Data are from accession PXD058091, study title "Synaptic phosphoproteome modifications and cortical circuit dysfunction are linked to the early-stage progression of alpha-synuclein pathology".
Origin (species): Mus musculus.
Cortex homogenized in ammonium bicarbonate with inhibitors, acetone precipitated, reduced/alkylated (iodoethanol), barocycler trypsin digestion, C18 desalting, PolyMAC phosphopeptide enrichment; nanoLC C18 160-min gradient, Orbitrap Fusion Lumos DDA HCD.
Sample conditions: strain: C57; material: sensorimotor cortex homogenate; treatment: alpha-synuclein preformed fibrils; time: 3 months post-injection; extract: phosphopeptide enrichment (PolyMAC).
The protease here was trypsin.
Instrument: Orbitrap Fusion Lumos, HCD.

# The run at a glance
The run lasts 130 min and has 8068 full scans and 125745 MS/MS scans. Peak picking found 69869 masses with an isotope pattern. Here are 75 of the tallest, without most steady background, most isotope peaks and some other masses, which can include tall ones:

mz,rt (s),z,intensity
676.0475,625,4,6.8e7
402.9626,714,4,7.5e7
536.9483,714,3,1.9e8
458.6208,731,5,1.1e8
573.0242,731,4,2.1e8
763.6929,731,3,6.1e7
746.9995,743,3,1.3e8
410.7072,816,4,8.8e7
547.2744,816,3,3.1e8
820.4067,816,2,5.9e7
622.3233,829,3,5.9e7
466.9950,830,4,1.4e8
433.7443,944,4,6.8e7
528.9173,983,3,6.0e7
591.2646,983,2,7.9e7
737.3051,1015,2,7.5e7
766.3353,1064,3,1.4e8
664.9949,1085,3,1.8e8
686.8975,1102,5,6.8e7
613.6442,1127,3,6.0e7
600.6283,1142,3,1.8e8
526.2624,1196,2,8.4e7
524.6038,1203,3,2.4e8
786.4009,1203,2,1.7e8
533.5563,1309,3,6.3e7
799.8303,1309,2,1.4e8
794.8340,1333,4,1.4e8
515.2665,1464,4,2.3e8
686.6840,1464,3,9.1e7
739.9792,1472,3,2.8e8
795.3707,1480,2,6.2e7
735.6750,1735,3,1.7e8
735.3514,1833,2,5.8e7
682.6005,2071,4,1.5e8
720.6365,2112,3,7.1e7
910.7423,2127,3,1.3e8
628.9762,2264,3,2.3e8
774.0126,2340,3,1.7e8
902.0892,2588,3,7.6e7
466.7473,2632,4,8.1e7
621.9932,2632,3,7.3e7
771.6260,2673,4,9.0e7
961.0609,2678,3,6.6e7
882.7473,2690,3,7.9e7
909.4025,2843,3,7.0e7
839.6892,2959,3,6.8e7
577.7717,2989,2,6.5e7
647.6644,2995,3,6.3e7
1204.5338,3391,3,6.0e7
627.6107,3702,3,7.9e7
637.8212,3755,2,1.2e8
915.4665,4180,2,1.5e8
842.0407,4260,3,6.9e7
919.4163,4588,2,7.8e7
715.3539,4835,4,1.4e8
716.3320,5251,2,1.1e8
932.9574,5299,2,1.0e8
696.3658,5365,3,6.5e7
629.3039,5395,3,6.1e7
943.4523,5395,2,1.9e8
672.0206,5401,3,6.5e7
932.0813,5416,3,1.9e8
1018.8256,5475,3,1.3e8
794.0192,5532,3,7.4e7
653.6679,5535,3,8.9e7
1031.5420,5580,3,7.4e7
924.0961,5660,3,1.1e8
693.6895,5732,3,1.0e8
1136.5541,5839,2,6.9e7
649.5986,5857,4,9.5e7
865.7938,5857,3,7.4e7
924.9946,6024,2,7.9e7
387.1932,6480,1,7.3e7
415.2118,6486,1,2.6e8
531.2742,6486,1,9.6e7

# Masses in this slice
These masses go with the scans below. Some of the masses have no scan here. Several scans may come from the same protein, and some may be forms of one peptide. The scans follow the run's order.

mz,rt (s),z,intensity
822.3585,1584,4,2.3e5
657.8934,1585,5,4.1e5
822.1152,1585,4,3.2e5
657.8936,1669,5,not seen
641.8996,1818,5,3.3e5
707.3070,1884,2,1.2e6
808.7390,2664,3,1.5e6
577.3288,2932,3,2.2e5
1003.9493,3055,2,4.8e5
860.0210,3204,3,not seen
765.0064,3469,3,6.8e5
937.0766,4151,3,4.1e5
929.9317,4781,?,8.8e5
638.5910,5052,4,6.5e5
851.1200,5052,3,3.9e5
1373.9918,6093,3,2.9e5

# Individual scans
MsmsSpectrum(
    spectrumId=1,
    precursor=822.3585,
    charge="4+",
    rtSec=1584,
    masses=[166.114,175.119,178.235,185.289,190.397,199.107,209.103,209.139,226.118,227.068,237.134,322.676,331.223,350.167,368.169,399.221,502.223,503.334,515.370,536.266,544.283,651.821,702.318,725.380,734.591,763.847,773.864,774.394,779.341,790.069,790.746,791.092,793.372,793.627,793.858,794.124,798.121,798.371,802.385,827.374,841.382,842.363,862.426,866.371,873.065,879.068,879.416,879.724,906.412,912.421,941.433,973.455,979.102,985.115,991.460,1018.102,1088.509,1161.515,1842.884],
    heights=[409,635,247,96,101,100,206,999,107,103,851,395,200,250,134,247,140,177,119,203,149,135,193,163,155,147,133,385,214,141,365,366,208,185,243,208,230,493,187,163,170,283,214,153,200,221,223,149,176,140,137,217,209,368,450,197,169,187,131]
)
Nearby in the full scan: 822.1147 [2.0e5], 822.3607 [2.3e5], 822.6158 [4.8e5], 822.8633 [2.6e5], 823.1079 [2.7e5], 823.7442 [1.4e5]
Fragment assignments:
166.114: y2++
175.119: y1
209.139: a2
237.134: b2
322.676: y5++
331.223: y2
350.167: b3-H2O
502.223: b10-H3PO4++
536.266: b5-H3PO4
1161.515: b12-H3PO4
Candidate: HVMS(+79.97)VHASGDASHTARDEVDAAESTPTDRR selected as M+1 (0.65); HVMSVHAS(+79.97)GDASHTARDEVDAAESTPTDRR selected as M+1 (0.20)

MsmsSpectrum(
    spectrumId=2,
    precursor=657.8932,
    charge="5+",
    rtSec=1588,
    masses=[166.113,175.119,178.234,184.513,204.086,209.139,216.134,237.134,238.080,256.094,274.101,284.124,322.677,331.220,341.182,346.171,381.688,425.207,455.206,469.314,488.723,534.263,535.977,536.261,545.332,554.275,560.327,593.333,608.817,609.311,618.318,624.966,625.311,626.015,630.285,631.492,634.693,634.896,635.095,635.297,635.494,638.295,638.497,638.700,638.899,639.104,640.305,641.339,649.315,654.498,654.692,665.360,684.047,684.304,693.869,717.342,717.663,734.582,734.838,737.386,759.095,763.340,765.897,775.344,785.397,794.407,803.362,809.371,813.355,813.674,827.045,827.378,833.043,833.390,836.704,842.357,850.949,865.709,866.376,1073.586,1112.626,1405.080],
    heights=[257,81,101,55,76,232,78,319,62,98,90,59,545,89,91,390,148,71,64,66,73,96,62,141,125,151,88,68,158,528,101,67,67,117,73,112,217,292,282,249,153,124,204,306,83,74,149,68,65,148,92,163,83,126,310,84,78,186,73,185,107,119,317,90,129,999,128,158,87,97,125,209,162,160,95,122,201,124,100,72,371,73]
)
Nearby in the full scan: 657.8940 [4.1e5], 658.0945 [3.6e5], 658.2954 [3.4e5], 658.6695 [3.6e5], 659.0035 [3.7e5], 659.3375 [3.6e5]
Fragment assignments:
166.113: y2++
175.119: y1
209.139: a2
237.134: b2
322.677: y5++
331.220: y2
346.171: b6++
381.688: b7++
425.207: b8++
455.206: b4
536.261: b5-H2O
554.275: b5
638.295: p-H3PO4^5
638.497: p-H3PO4^5 13C
638.700: p-H3PO4^5 13C2
638.899: p-H3PO4^5 13C3
865.709: y24+++
Candidate: HVMSVHASGDAS(+79.97)HTARDEVDAAESTPTDRR (0.40); HVMSVHAS(+79.97)GDASHTARDEVDAAESTPTDRR (0.20); HVMSVHASGDASHT(+79.97)ARDEVDAAESTPTDRR (0.15); HVMSVHASGDASHTARDEVDAAEST(+79.97)PTDRR (0.10)

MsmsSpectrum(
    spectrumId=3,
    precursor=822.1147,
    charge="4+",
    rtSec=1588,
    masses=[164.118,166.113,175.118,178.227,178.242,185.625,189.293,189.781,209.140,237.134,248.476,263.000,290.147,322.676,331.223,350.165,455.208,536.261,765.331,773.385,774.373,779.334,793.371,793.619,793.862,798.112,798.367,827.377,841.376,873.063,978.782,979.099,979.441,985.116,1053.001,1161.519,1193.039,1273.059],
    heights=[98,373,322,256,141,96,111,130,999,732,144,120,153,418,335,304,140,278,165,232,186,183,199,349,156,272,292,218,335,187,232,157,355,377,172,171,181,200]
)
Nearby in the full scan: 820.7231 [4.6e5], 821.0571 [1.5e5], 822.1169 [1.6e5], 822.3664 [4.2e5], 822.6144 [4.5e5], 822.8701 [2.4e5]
Fragment assignments:
166.113: y2++
175.118: y1
209.140: a2
237.134: b2
322.676: y5++
331.223: y2
350.165: b3-H2O
455.208: b4
536.261: b5-H2O
1161.519: b12-H3PO4
Candidate: HVMSVHAS(+79.97)GDASHTARDEVDAAESTPTDRR (0.20); HVMSVHASGDASHTARDEVDAAEST(+79.97)PTDRR (0.10); HVMSVHASGDAS(+79.97)HTARDEVDAAESTPTDRR (0.10); HVMS(+79.97)VHASGDASHTARDEVDAAESTPTDRR (0.05)

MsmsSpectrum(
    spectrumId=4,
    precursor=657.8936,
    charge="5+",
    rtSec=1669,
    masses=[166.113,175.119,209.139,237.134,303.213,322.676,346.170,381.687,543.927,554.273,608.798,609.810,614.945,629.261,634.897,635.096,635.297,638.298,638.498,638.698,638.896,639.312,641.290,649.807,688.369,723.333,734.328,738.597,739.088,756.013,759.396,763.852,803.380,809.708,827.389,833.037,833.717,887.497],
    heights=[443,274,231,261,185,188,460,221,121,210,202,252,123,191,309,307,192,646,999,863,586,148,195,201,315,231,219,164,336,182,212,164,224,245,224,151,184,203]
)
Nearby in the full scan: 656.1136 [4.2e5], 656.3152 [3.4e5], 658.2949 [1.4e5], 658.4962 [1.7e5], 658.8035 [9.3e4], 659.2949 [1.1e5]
Fragment assignments:
166.113: y2++
175.119: y1
209.139: a2
237.134: b2
322.676: y5++
346.170: b6++
381.687: b7++
554.273: b5
638.298: p-H3PO4^5
638.498: p-H3PO4^5 13C
638.698: p-H3PO4^5 13C2
638.896: p-H3PO4^5 13C3
Candidate: HVMSVHAS(+79.97)GDASHTARDEVDAAESTPTDRR (0.15); HVMSVHASGDAS(+79.97)HTARDEVDAAESTPTDRR (0.15); HVMSVHASGDASHTARDEVDAAEST(+79.97)PTDRR (0.10); HVMSVHASGDASHT(+79.97)ARDEVDAAESTPTDRR (0.05)

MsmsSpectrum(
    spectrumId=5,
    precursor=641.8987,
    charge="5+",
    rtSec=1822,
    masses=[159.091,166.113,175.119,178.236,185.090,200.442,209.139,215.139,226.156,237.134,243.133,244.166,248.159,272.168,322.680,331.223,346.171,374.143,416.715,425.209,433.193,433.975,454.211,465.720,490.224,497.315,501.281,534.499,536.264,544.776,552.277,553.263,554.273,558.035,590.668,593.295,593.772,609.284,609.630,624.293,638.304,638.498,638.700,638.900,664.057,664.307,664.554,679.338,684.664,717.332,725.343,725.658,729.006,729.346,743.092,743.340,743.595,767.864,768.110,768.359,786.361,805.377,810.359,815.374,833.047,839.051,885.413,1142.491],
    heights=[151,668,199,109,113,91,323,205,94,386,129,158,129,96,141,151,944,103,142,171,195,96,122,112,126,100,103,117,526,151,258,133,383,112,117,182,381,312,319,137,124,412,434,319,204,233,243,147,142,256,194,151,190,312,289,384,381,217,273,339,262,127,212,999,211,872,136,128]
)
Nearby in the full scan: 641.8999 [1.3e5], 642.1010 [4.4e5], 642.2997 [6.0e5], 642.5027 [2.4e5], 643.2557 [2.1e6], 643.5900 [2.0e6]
Fragment assignments:
166.113: y2++
175.119: y1
209.139: a2
237.134: b2
322.680: y5++
331.223: y2
346.171: b6++
416.715: y7++
425.209: b8++
536.264: b5-H2O
552.277: y10++
554.273: b5
638.304: p-H2O^5
638.498: p-NH3^5
638.700: p-NH3^5 13C
638.900: p-NH3^5 13C2
729.006: y20+++
729.346: y20+++ 13C
786.361: y22+++
815.374: y23+++
839.051: y24+++
Candidate: HVMSVHASGDASHTARDEVDAAESTPTDRR (0.90)

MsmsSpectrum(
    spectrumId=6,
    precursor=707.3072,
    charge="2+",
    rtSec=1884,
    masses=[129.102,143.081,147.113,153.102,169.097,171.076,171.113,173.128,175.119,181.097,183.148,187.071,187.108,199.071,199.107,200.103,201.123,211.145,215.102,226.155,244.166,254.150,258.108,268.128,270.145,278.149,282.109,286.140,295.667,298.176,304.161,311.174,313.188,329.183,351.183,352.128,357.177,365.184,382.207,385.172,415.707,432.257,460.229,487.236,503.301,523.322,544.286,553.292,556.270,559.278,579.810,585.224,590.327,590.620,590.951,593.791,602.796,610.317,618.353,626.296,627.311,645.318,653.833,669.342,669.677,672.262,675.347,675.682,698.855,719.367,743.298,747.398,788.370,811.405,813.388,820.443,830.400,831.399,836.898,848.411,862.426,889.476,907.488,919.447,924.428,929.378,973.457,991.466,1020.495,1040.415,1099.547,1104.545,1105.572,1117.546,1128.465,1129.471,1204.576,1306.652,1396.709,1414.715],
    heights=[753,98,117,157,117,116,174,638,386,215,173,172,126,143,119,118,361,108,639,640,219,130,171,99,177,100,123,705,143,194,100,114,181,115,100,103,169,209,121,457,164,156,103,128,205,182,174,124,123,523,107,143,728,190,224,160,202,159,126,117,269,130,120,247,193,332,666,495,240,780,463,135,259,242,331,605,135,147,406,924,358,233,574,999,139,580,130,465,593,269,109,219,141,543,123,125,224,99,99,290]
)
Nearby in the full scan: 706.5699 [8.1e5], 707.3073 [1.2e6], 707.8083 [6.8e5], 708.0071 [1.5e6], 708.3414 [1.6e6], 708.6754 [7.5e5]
Fragment assignments:
129.102: y1-H2O
147.113: y1
187.108: a2
215.102: b2
226.155: y2-H2O
244.166: y2
268.128: b3-H2O
286.140: b3
313.188: y3-H3PO4
329.183: a4
357.177: b4
585.224: y5
645.318: y7-H3PO4
672.262: y6
743.298: y7
831.399: y8-H3PO4
929.378: y8
1040.415: y9-NH3
1128.465: y10
1129.471: y10 13C
Candidate: VDAAQWASSSS(+79.97)PK (0.90)

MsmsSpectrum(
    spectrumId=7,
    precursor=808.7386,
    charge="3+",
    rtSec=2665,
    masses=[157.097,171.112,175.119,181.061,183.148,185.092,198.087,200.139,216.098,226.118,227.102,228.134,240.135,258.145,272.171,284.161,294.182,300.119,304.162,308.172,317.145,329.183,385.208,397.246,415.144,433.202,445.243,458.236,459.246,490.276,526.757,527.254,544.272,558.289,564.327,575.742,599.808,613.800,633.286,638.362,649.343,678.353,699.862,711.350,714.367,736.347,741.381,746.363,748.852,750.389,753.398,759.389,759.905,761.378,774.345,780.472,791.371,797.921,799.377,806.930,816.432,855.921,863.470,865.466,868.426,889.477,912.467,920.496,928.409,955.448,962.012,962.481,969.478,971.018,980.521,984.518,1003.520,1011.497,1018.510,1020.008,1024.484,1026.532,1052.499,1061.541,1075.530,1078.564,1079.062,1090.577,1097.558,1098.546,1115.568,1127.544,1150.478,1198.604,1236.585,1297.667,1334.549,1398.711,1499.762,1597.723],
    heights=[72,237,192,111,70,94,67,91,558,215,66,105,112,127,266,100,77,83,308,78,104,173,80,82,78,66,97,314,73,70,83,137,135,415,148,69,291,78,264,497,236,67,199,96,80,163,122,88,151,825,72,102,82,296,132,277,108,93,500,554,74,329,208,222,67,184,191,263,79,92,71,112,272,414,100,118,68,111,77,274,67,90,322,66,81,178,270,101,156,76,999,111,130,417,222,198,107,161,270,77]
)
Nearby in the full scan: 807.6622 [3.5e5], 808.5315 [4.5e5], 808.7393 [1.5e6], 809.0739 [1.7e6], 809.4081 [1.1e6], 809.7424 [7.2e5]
Fragment assignments:
171.112: b2
175.119: y1
198.087: int SQ-H2O
200.139: int KA
216.098: int SQ
227.102: int PE
228.134: int NL
240.135: b3-H2O
258.145: b3
304.162: y2
317.145: y5++
329.183: int ISQ
433.202: y3
445.243: y7++
558.289: y9++
599.808: y10-H3PO4++
633.286: y5
649.343: y11-H3PO4++
699.862: y12-H3PO4++
714.367: b7
748.852: y12++
750.389: y13-H3PO4++
761.378: y6
799.377: y13++
806.930: y14-H3PO4++
855.921: y14++
863.470: y15-H3PO4++
889.477: y7
912.467: y15++
920.496: y16-H3PO4++
969.478: y16++
971.018: y17-H3PO4++
1011.497: y17-NH3++
1018.510: y8
1020.008: y17++
1052.499: b19-NH3++
1075.530: y18-NH3++
1078.564: y19-H3PO4++
1079.062: y19-H3PO4++ 13C
1097.558: y9-H2O
1098.546: y9-NH3
1115.568: y9
1127.544: y19++
1198.604: y10-H3PO4
1297.667: y11-H3PO4
1398.711: y12-H3PO4
1499.762: y13-H3PO4
1597.723: y13
Candidate: GISQTNLITTVT(+79.97)PEKKAEEER (0.99)

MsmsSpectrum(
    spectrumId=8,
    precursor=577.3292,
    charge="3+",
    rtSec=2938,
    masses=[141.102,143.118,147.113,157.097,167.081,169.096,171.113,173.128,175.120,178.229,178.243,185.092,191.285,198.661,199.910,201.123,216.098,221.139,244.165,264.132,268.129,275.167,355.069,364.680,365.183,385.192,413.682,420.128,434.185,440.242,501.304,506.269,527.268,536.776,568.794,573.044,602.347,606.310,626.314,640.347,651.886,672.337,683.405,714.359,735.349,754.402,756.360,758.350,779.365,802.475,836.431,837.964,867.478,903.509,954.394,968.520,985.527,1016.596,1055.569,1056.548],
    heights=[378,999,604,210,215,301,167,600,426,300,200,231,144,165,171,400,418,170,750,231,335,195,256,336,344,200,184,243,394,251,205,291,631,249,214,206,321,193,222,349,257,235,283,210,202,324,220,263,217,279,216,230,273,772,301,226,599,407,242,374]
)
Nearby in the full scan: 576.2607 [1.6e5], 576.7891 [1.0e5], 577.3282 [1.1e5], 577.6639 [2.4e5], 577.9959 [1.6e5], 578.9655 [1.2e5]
Fragment assignments:
143.118: a2
147.113: y1
171.113: b2
501.304: y4
602.347: y5
683.405: y6-H2O
802.475: y7
903.509: y8
1016.596: y9
Candidate: GISQTNLITTVTPEKK (0.90)

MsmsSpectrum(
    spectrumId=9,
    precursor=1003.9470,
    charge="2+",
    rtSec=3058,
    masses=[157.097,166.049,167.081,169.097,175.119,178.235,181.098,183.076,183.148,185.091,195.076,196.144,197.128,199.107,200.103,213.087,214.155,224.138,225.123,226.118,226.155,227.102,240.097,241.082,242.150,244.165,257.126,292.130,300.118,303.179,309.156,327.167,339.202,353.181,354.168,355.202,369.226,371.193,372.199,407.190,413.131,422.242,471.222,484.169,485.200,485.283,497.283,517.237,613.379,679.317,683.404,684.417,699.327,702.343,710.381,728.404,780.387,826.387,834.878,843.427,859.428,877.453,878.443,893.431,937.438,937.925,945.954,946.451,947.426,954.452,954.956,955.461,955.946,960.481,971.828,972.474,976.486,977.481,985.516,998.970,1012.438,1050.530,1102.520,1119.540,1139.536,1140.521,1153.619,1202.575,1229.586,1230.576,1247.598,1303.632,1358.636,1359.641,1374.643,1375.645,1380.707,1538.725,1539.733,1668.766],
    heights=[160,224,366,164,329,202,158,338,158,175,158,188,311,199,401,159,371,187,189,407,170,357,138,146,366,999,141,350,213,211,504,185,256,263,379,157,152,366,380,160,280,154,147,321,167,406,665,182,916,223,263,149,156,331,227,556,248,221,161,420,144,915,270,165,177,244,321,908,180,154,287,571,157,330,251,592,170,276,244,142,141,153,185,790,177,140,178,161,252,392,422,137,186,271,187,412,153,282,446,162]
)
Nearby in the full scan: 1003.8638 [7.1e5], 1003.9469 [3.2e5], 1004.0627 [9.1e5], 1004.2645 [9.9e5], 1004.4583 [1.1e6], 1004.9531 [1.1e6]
Fragment assignments:
175.119: y1
214.155: a2
224.138: b2-H2O
225.123: b2-NH3
242.150: b2
303.179: y2
353.181: b3-H2O
354.168: b3-NH3
371.193: b3
372.199: y3-H3PO4
485.283: y4-H3PO4
517.237: b4-NH3
613.379: y5-H3PO4
728.404: y6-H3PO4
826.387: y6
843.427: y7-H3PO4
937.438: b7
954.956: p-H3PO4++
955.461: p-H3PO4++ 13C
972.474: y8-H3PO4
1119.540: y9-H3PO4
1247.598: y10-H3PO4
1375.645: y11-H3PO4
1538.725: y12-H3PO4
1539.733: y12-H3PO4 13C
Candidate: QLEYQQFEDDKLS(+79.97)QR (0.99)

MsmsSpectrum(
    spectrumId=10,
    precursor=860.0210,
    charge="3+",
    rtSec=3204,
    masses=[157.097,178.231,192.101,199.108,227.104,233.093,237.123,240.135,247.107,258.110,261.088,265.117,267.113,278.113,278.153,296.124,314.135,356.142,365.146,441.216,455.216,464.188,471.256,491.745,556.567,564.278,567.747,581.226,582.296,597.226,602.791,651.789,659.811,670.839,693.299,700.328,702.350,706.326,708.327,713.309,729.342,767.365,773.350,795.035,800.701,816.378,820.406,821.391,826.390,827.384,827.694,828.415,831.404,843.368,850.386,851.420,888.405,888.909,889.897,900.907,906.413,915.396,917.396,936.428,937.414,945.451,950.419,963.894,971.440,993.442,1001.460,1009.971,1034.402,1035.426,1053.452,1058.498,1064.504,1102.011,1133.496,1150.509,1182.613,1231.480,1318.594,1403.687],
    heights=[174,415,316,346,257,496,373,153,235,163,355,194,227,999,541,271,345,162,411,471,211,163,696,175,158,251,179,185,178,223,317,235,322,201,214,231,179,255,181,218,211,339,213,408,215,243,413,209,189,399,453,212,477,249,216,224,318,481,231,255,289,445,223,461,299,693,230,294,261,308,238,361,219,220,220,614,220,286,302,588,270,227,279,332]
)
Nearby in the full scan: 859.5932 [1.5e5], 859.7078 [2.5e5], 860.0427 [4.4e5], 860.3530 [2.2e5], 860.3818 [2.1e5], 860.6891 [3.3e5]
Fragment assignments:
237.123: a2
247.107: b2-H2O
265.117: b2
278.153: y2
441.216: y3
659.811: y11-H3PO4++
820.406: y6
821.391: b7-H3PO4
936.428: b8-H3PO4
963.894: b17-H3PO4++
993.442: b9-H3PO4
1034.402: b8
1133.496: y9-NH3
1150.509: y9
1231.480: b11-H3PO4
1318.594: y11-H3PO4
Candidate: YTMS(+79.97)RSLDGAS(+79.97)VSENHEIYMK (0.45); YTMSRS(+79.97)LDGAS(+79.97)VSENHEIYMK (0.40); YT(+79.97)MSRSLDGAS(+79.97)VSENHEIYMK (0.05)

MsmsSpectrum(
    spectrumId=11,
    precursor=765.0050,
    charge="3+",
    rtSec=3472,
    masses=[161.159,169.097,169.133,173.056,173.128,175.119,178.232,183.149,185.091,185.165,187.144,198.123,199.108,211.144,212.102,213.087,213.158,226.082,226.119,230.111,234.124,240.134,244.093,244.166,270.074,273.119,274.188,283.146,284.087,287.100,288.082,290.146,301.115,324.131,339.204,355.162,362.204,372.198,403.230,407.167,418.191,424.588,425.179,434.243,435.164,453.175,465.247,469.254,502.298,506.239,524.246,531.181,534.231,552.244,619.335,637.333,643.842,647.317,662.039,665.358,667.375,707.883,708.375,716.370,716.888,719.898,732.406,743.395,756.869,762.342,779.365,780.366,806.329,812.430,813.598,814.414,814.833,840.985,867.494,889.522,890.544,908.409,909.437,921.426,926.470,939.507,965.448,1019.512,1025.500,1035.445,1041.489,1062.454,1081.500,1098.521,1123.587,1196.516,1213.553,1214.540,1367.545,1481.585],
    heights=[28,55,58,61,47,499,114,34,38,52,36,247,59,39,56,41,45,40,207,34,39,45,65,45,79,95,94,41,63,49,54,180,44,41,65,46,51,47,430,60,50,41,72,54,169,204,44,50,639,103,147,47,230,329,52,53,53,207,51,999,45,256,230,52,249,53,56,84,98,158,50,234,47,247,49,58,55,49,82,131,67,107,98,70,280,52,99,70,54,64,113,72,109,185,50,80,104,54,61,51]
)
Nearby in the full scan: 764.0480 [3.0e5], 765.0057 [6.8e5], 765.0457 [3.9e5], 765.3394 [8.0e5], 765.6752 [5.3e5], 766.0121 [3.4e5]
Fragment assignments:
173.056: int GD
175.119: y1
185.165: int VI-CO
213.158: int VI
244.093: int DQ
273.119: y2-NH3
287.100: int GDN
288.082: int GDD
290.146: y2
301.115: int DQG
324.131: int GEH
403.230: y3
425.179: a4
435.164: b4-H2O
453.175: b4
465.247: int HVID
502.298: y4
524.246: a5
534.231: b5-H2O
552.244: b5
647.317: b6-H2O
665.358: y5
762.342: b7-H2O
780.366: b7
806.329: b15-NH3++
812.430: y6
814.833: b15++
908.409: b8
909.437: y7-NH3
926.470: y7
965.448: b9
1041.489: y8
1062.454: b10-H2O
1081.500: y9-NH3
1098.521: y9
1196.516: y10-NH3
1213.553: y10
1367.545: b13
1481.585: b14
Candidate: EGEHVIDQGDDGDNFYVIDR (0.99)

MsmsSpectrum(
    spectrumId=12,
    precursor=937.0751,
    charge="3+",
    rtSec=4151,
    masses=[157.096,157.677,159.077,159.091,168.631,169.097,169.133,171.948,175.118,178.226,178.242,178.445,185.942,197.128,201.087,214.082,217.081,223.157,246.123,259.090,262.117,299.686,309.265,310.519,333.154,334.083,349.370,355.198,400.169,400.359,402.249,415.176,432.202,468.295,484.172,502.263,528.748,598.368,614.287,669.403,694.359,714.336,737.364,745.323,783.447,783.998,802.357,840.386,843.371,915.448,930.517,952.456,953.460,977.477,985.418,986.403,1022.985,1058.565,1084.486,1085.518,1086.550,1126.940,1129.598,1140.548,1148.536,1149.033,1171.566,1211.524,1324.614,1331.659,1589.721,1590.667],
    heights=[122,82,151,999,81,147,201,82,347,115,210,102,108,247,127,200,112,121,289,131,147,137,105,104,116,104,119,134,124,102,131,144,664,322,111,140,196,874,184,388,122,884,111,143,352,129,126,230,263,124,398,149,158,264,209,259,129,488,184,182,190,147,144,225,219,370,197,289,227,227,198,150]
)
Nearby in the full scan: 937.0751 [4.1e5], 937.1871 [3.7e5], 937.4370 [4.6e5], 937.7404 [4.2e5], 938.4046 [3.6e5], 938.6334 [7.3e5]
Fragment assignments:
175.118: y1
299.686: y5++
333.154: int AFN
402.249: y3
598.368: y5
669.403: y6
783.447: y7
930.517: y8
1058.565: y10
1129.598: y11
Candidate: M(+15.99)RSDSENGEEEEAAEAGAFNAPVINR (0.90)

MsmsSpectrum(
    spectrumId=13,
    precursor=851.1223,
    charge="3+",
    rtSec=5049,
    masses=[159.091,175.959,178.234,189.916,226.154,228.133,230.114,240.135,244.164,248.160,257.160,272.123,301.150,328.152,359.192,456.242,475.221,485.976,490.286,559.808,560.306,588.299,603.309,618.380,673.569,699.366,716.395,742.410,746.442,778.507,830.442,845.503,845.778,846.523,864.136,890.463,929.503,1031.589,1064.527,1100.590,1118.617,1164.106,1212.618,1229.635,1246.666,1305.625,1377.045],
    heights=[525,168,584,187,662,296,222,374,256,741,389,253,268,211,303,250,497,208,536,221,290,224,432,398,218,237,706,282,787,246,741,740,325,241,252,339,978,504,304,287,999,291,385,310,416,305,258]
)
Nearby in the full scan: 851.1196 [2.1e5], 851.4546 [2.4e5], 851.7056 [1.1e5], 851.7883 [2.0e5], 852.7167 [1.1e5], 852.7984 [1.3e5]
Fragment assignments:
159.091: imm W
226.154: b2
228.133: int VQ
230.114: int TQ
248.160: y2
257.160: int QK
301.150: int GGVS
328.152: int PTE
359.192: y3-H2O
456.242: b4
475.221: int PTEF
490.286: y4
559.808: y9++
560.306: y9++ 13C
588.299: int PTEFI
603.309: b5
618.380: y5
699.366: b6-NH3
716.395: b6
746.442: y6
830.442: b8
845.503: y7
929.503: b9
1031.589: y8
1100.590: y9-H2O
1118.617: y9
1229.635: y10-NH3
1246.666: y10
Candidate: KPTEFIGGVSSTTQSWVQKLETK (0.99)

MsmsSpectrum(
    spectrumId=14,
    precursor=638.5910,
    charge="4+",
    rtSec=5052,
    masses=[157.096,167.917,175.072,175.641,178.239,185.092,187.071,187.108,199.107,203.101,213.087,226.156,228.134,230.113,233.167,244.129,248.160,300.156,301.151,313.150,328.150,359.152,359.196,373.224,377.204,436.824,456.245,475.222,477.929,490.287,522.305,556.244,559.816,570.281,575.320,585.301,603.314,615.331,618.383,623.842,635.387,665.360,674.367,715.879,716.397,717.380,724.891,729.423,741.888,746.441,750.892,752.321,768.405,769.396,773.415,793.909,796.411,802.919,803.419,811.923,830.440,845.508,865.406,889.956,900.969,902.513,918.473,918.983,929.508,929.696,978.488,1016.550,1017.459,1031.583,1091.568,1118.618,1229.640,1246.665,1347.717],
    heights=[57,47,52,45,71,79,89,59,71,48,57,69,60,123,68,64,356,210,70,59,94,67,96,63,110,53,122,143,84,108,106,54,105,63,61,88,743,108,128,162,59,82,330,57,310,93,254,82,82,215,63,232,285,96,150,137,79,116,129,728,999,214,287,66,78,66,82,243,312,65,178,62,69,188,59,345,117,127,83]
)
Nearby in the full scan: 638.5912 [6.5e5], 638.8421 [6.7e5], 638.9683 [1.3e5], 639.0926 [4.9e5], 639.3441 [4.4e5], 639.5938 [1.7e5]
Same neutral mass as scan 13, at another charge and at about the same time. The peaks in common include that scan's y2, y4, y5, y6, y7, y8, y9 and y9++.
Fragment assignments:
157.096: int GV
175.072: int SS
185.092: int TT-H2O
187.108: int VS
199.107: int PT
203.101: int TT
226.156: b2
228.134: int VQ
230.113: int TQ
244.129: int GVS
248.160: y2
301.151: int GGVS
328.150: int PTE
359.196: y3-H2O
377.204: y3
456.245: b4
475.222: int PTEF
490.287: y4
559.816: y9++
575.320: a5
585.301: b5-H2O
603.314: b5
615.331: y10-NH3++
618.383: y5
623.842: y10++
665.360: y11-H2O++
674.367: y11++
715.879: y12-H2O++
716.397: b6
724.891: y12++
746.441: y6
768.405: y13++
773.415: b7
802.919: y14-H2O++
803.419: y14-H2O++ 13C
811.923: y14++
830.440: b8
845.508: y7
918.473: y17++
929.508: b9
1016.550: b10
1031.583: y8
1118.618: y9
1347.717: y11
Candidate: KPTEFIGGVSSTTQSWVQKLETK (0.99)
Probable co-eluting peptide: DALLLWC(+57.02)QMK [z=2] - b2 187.071, b3 300.156, y5 752.321, y6 865.406, y7 978.488, y8 1091.568

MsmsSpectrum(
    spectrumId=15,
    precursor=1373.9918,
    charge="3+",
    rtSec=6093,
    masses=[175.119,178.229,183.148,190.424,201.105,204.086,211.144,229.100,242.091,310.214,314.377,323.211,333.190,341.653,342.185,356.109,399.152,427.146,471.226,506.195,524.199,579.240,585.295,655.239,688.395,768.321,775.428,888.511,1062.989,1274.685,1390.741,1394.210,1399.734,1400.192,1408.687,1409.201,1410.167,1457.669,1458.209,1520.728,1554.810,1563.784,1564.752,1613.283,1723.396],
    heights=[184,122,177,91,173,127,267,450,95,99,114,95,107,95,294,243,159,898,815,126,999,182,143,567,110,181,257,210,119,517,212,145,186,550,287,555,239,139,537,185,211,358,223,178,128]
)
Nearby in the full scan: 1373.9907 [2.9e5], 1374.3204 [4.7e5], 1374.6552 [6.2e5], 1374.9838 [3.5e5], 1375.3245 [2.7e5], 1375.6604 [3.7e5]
Fragment assignments:
175.119: y1
183.148: int PL-CO
201.105: int PM-CO
211.144: int PL
229.100: int PM
310.214: int PLV
333.190: y3
342.185: int PMI
356.109: b3
399.152: a4
427.146: b4
471.226: int PMIE
506.195: b5-H2O
524.199: b5
655.239: b6
688.395: y6
768.321: b7
775.428: y7
888.511: y8
1274.685: y12
1408.687: y26-H3PO4++
1409.201: y26-H3PO4++ 13C
1457.669: y26++
1563.784: y28++
Candidate: (-17.03)-QEDAPMIEPLVPEETKQS(+79.97)SGEKLMDGSEILSLLESAR (0.35); (-17.03)-QEDAPMIEPLVPEETKQSS(+79.97)GEKLMDGSEILSLLESAR (0.35); (-17.03)-QEDAPMIEPLVPEET(+79.97)KQSSGEKLMDGSEILSLLESAR (0.15)

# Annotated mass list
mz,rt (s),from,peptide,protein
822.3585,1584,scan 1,HVMS(+79.97)VHASGDASHTARDEVDAAESTPTDRR selected as M+1 (site uncertain),Epb41l3
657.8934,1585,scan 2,HVMSVHASGDAS(+79.97)HTARDEVDAAESTPTDRR (site uncertain),Epb41l3
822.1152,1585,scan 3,HVMSVHAS(+79.97)GDASHTARDEVDAAESTPTDRR (only a guess),"Epb41l3, if the peptide is right"
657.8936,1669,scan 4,HVMSVHAS(+79.97)GDASHTARDEVDAAESTPTDRR (only a guess),"Epb41l3, if the peptide is right"
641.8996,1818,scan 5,HVMSVHASGDASHTARDEVDAAESTPTDRR,Epb41l3
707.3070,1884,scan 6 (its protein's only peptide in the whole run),VDAAQWASSSS(+79.97)PK,Ipcef1 (rests on one peptide)
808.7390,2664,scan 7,GISQTNLITTVT(+79.97)PEKKAEEER,Epb41l3
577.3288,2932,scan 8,GISQTNLITTVTPEKK,Epb41l3
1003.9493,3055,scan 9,QLEYQQFEDDKLS(+79.97)QR,Epb41l3
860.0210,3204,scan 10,YTMS(+79.97)RSLDGAS(+79.97)VSENHEIYMK (site uncertain),Epb41l3
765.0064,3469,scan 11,EGEHVIDQGDDGDNFYVIDR,Prkar2b
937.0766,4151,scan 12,M(+15.99)RSDSENGEEEEAAEAGAFNAPVINR,Prkar2b
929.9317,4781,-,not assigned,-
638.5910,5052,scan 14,KPTEFIGGVSSTTQSWVQKLETK,Epb41l3
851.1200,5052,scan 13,KPTEFIGGVSSTTQSWVQKLETK,Epb41l3
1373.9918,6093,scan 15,(-17.03)-QEDAPMIEPLVPEETKQS(+79.97)SGEKLMDGSEILSLLESAR (site uncertain),Epb41l3

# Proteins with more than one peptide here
- Scans 1, 2, 5, 7, 8, 9, 10, 13, 14 and 15: 7 peptides of Band 4.1-like protein 3 (Epb41l3, Q9WV92). These scans cover residues 84-98, 446-466, 484-504, 609-668 and 701-730 of its 929 residues. Scans 3 and 4 may belong here too.
- Scans 11 and 12: 2 peptides of cAMP-dependent protein kinase type II-beta regulatory subunit (Prkar2b, P31324). These scans cover residues 81-106 and 175-194 of its 416 residues.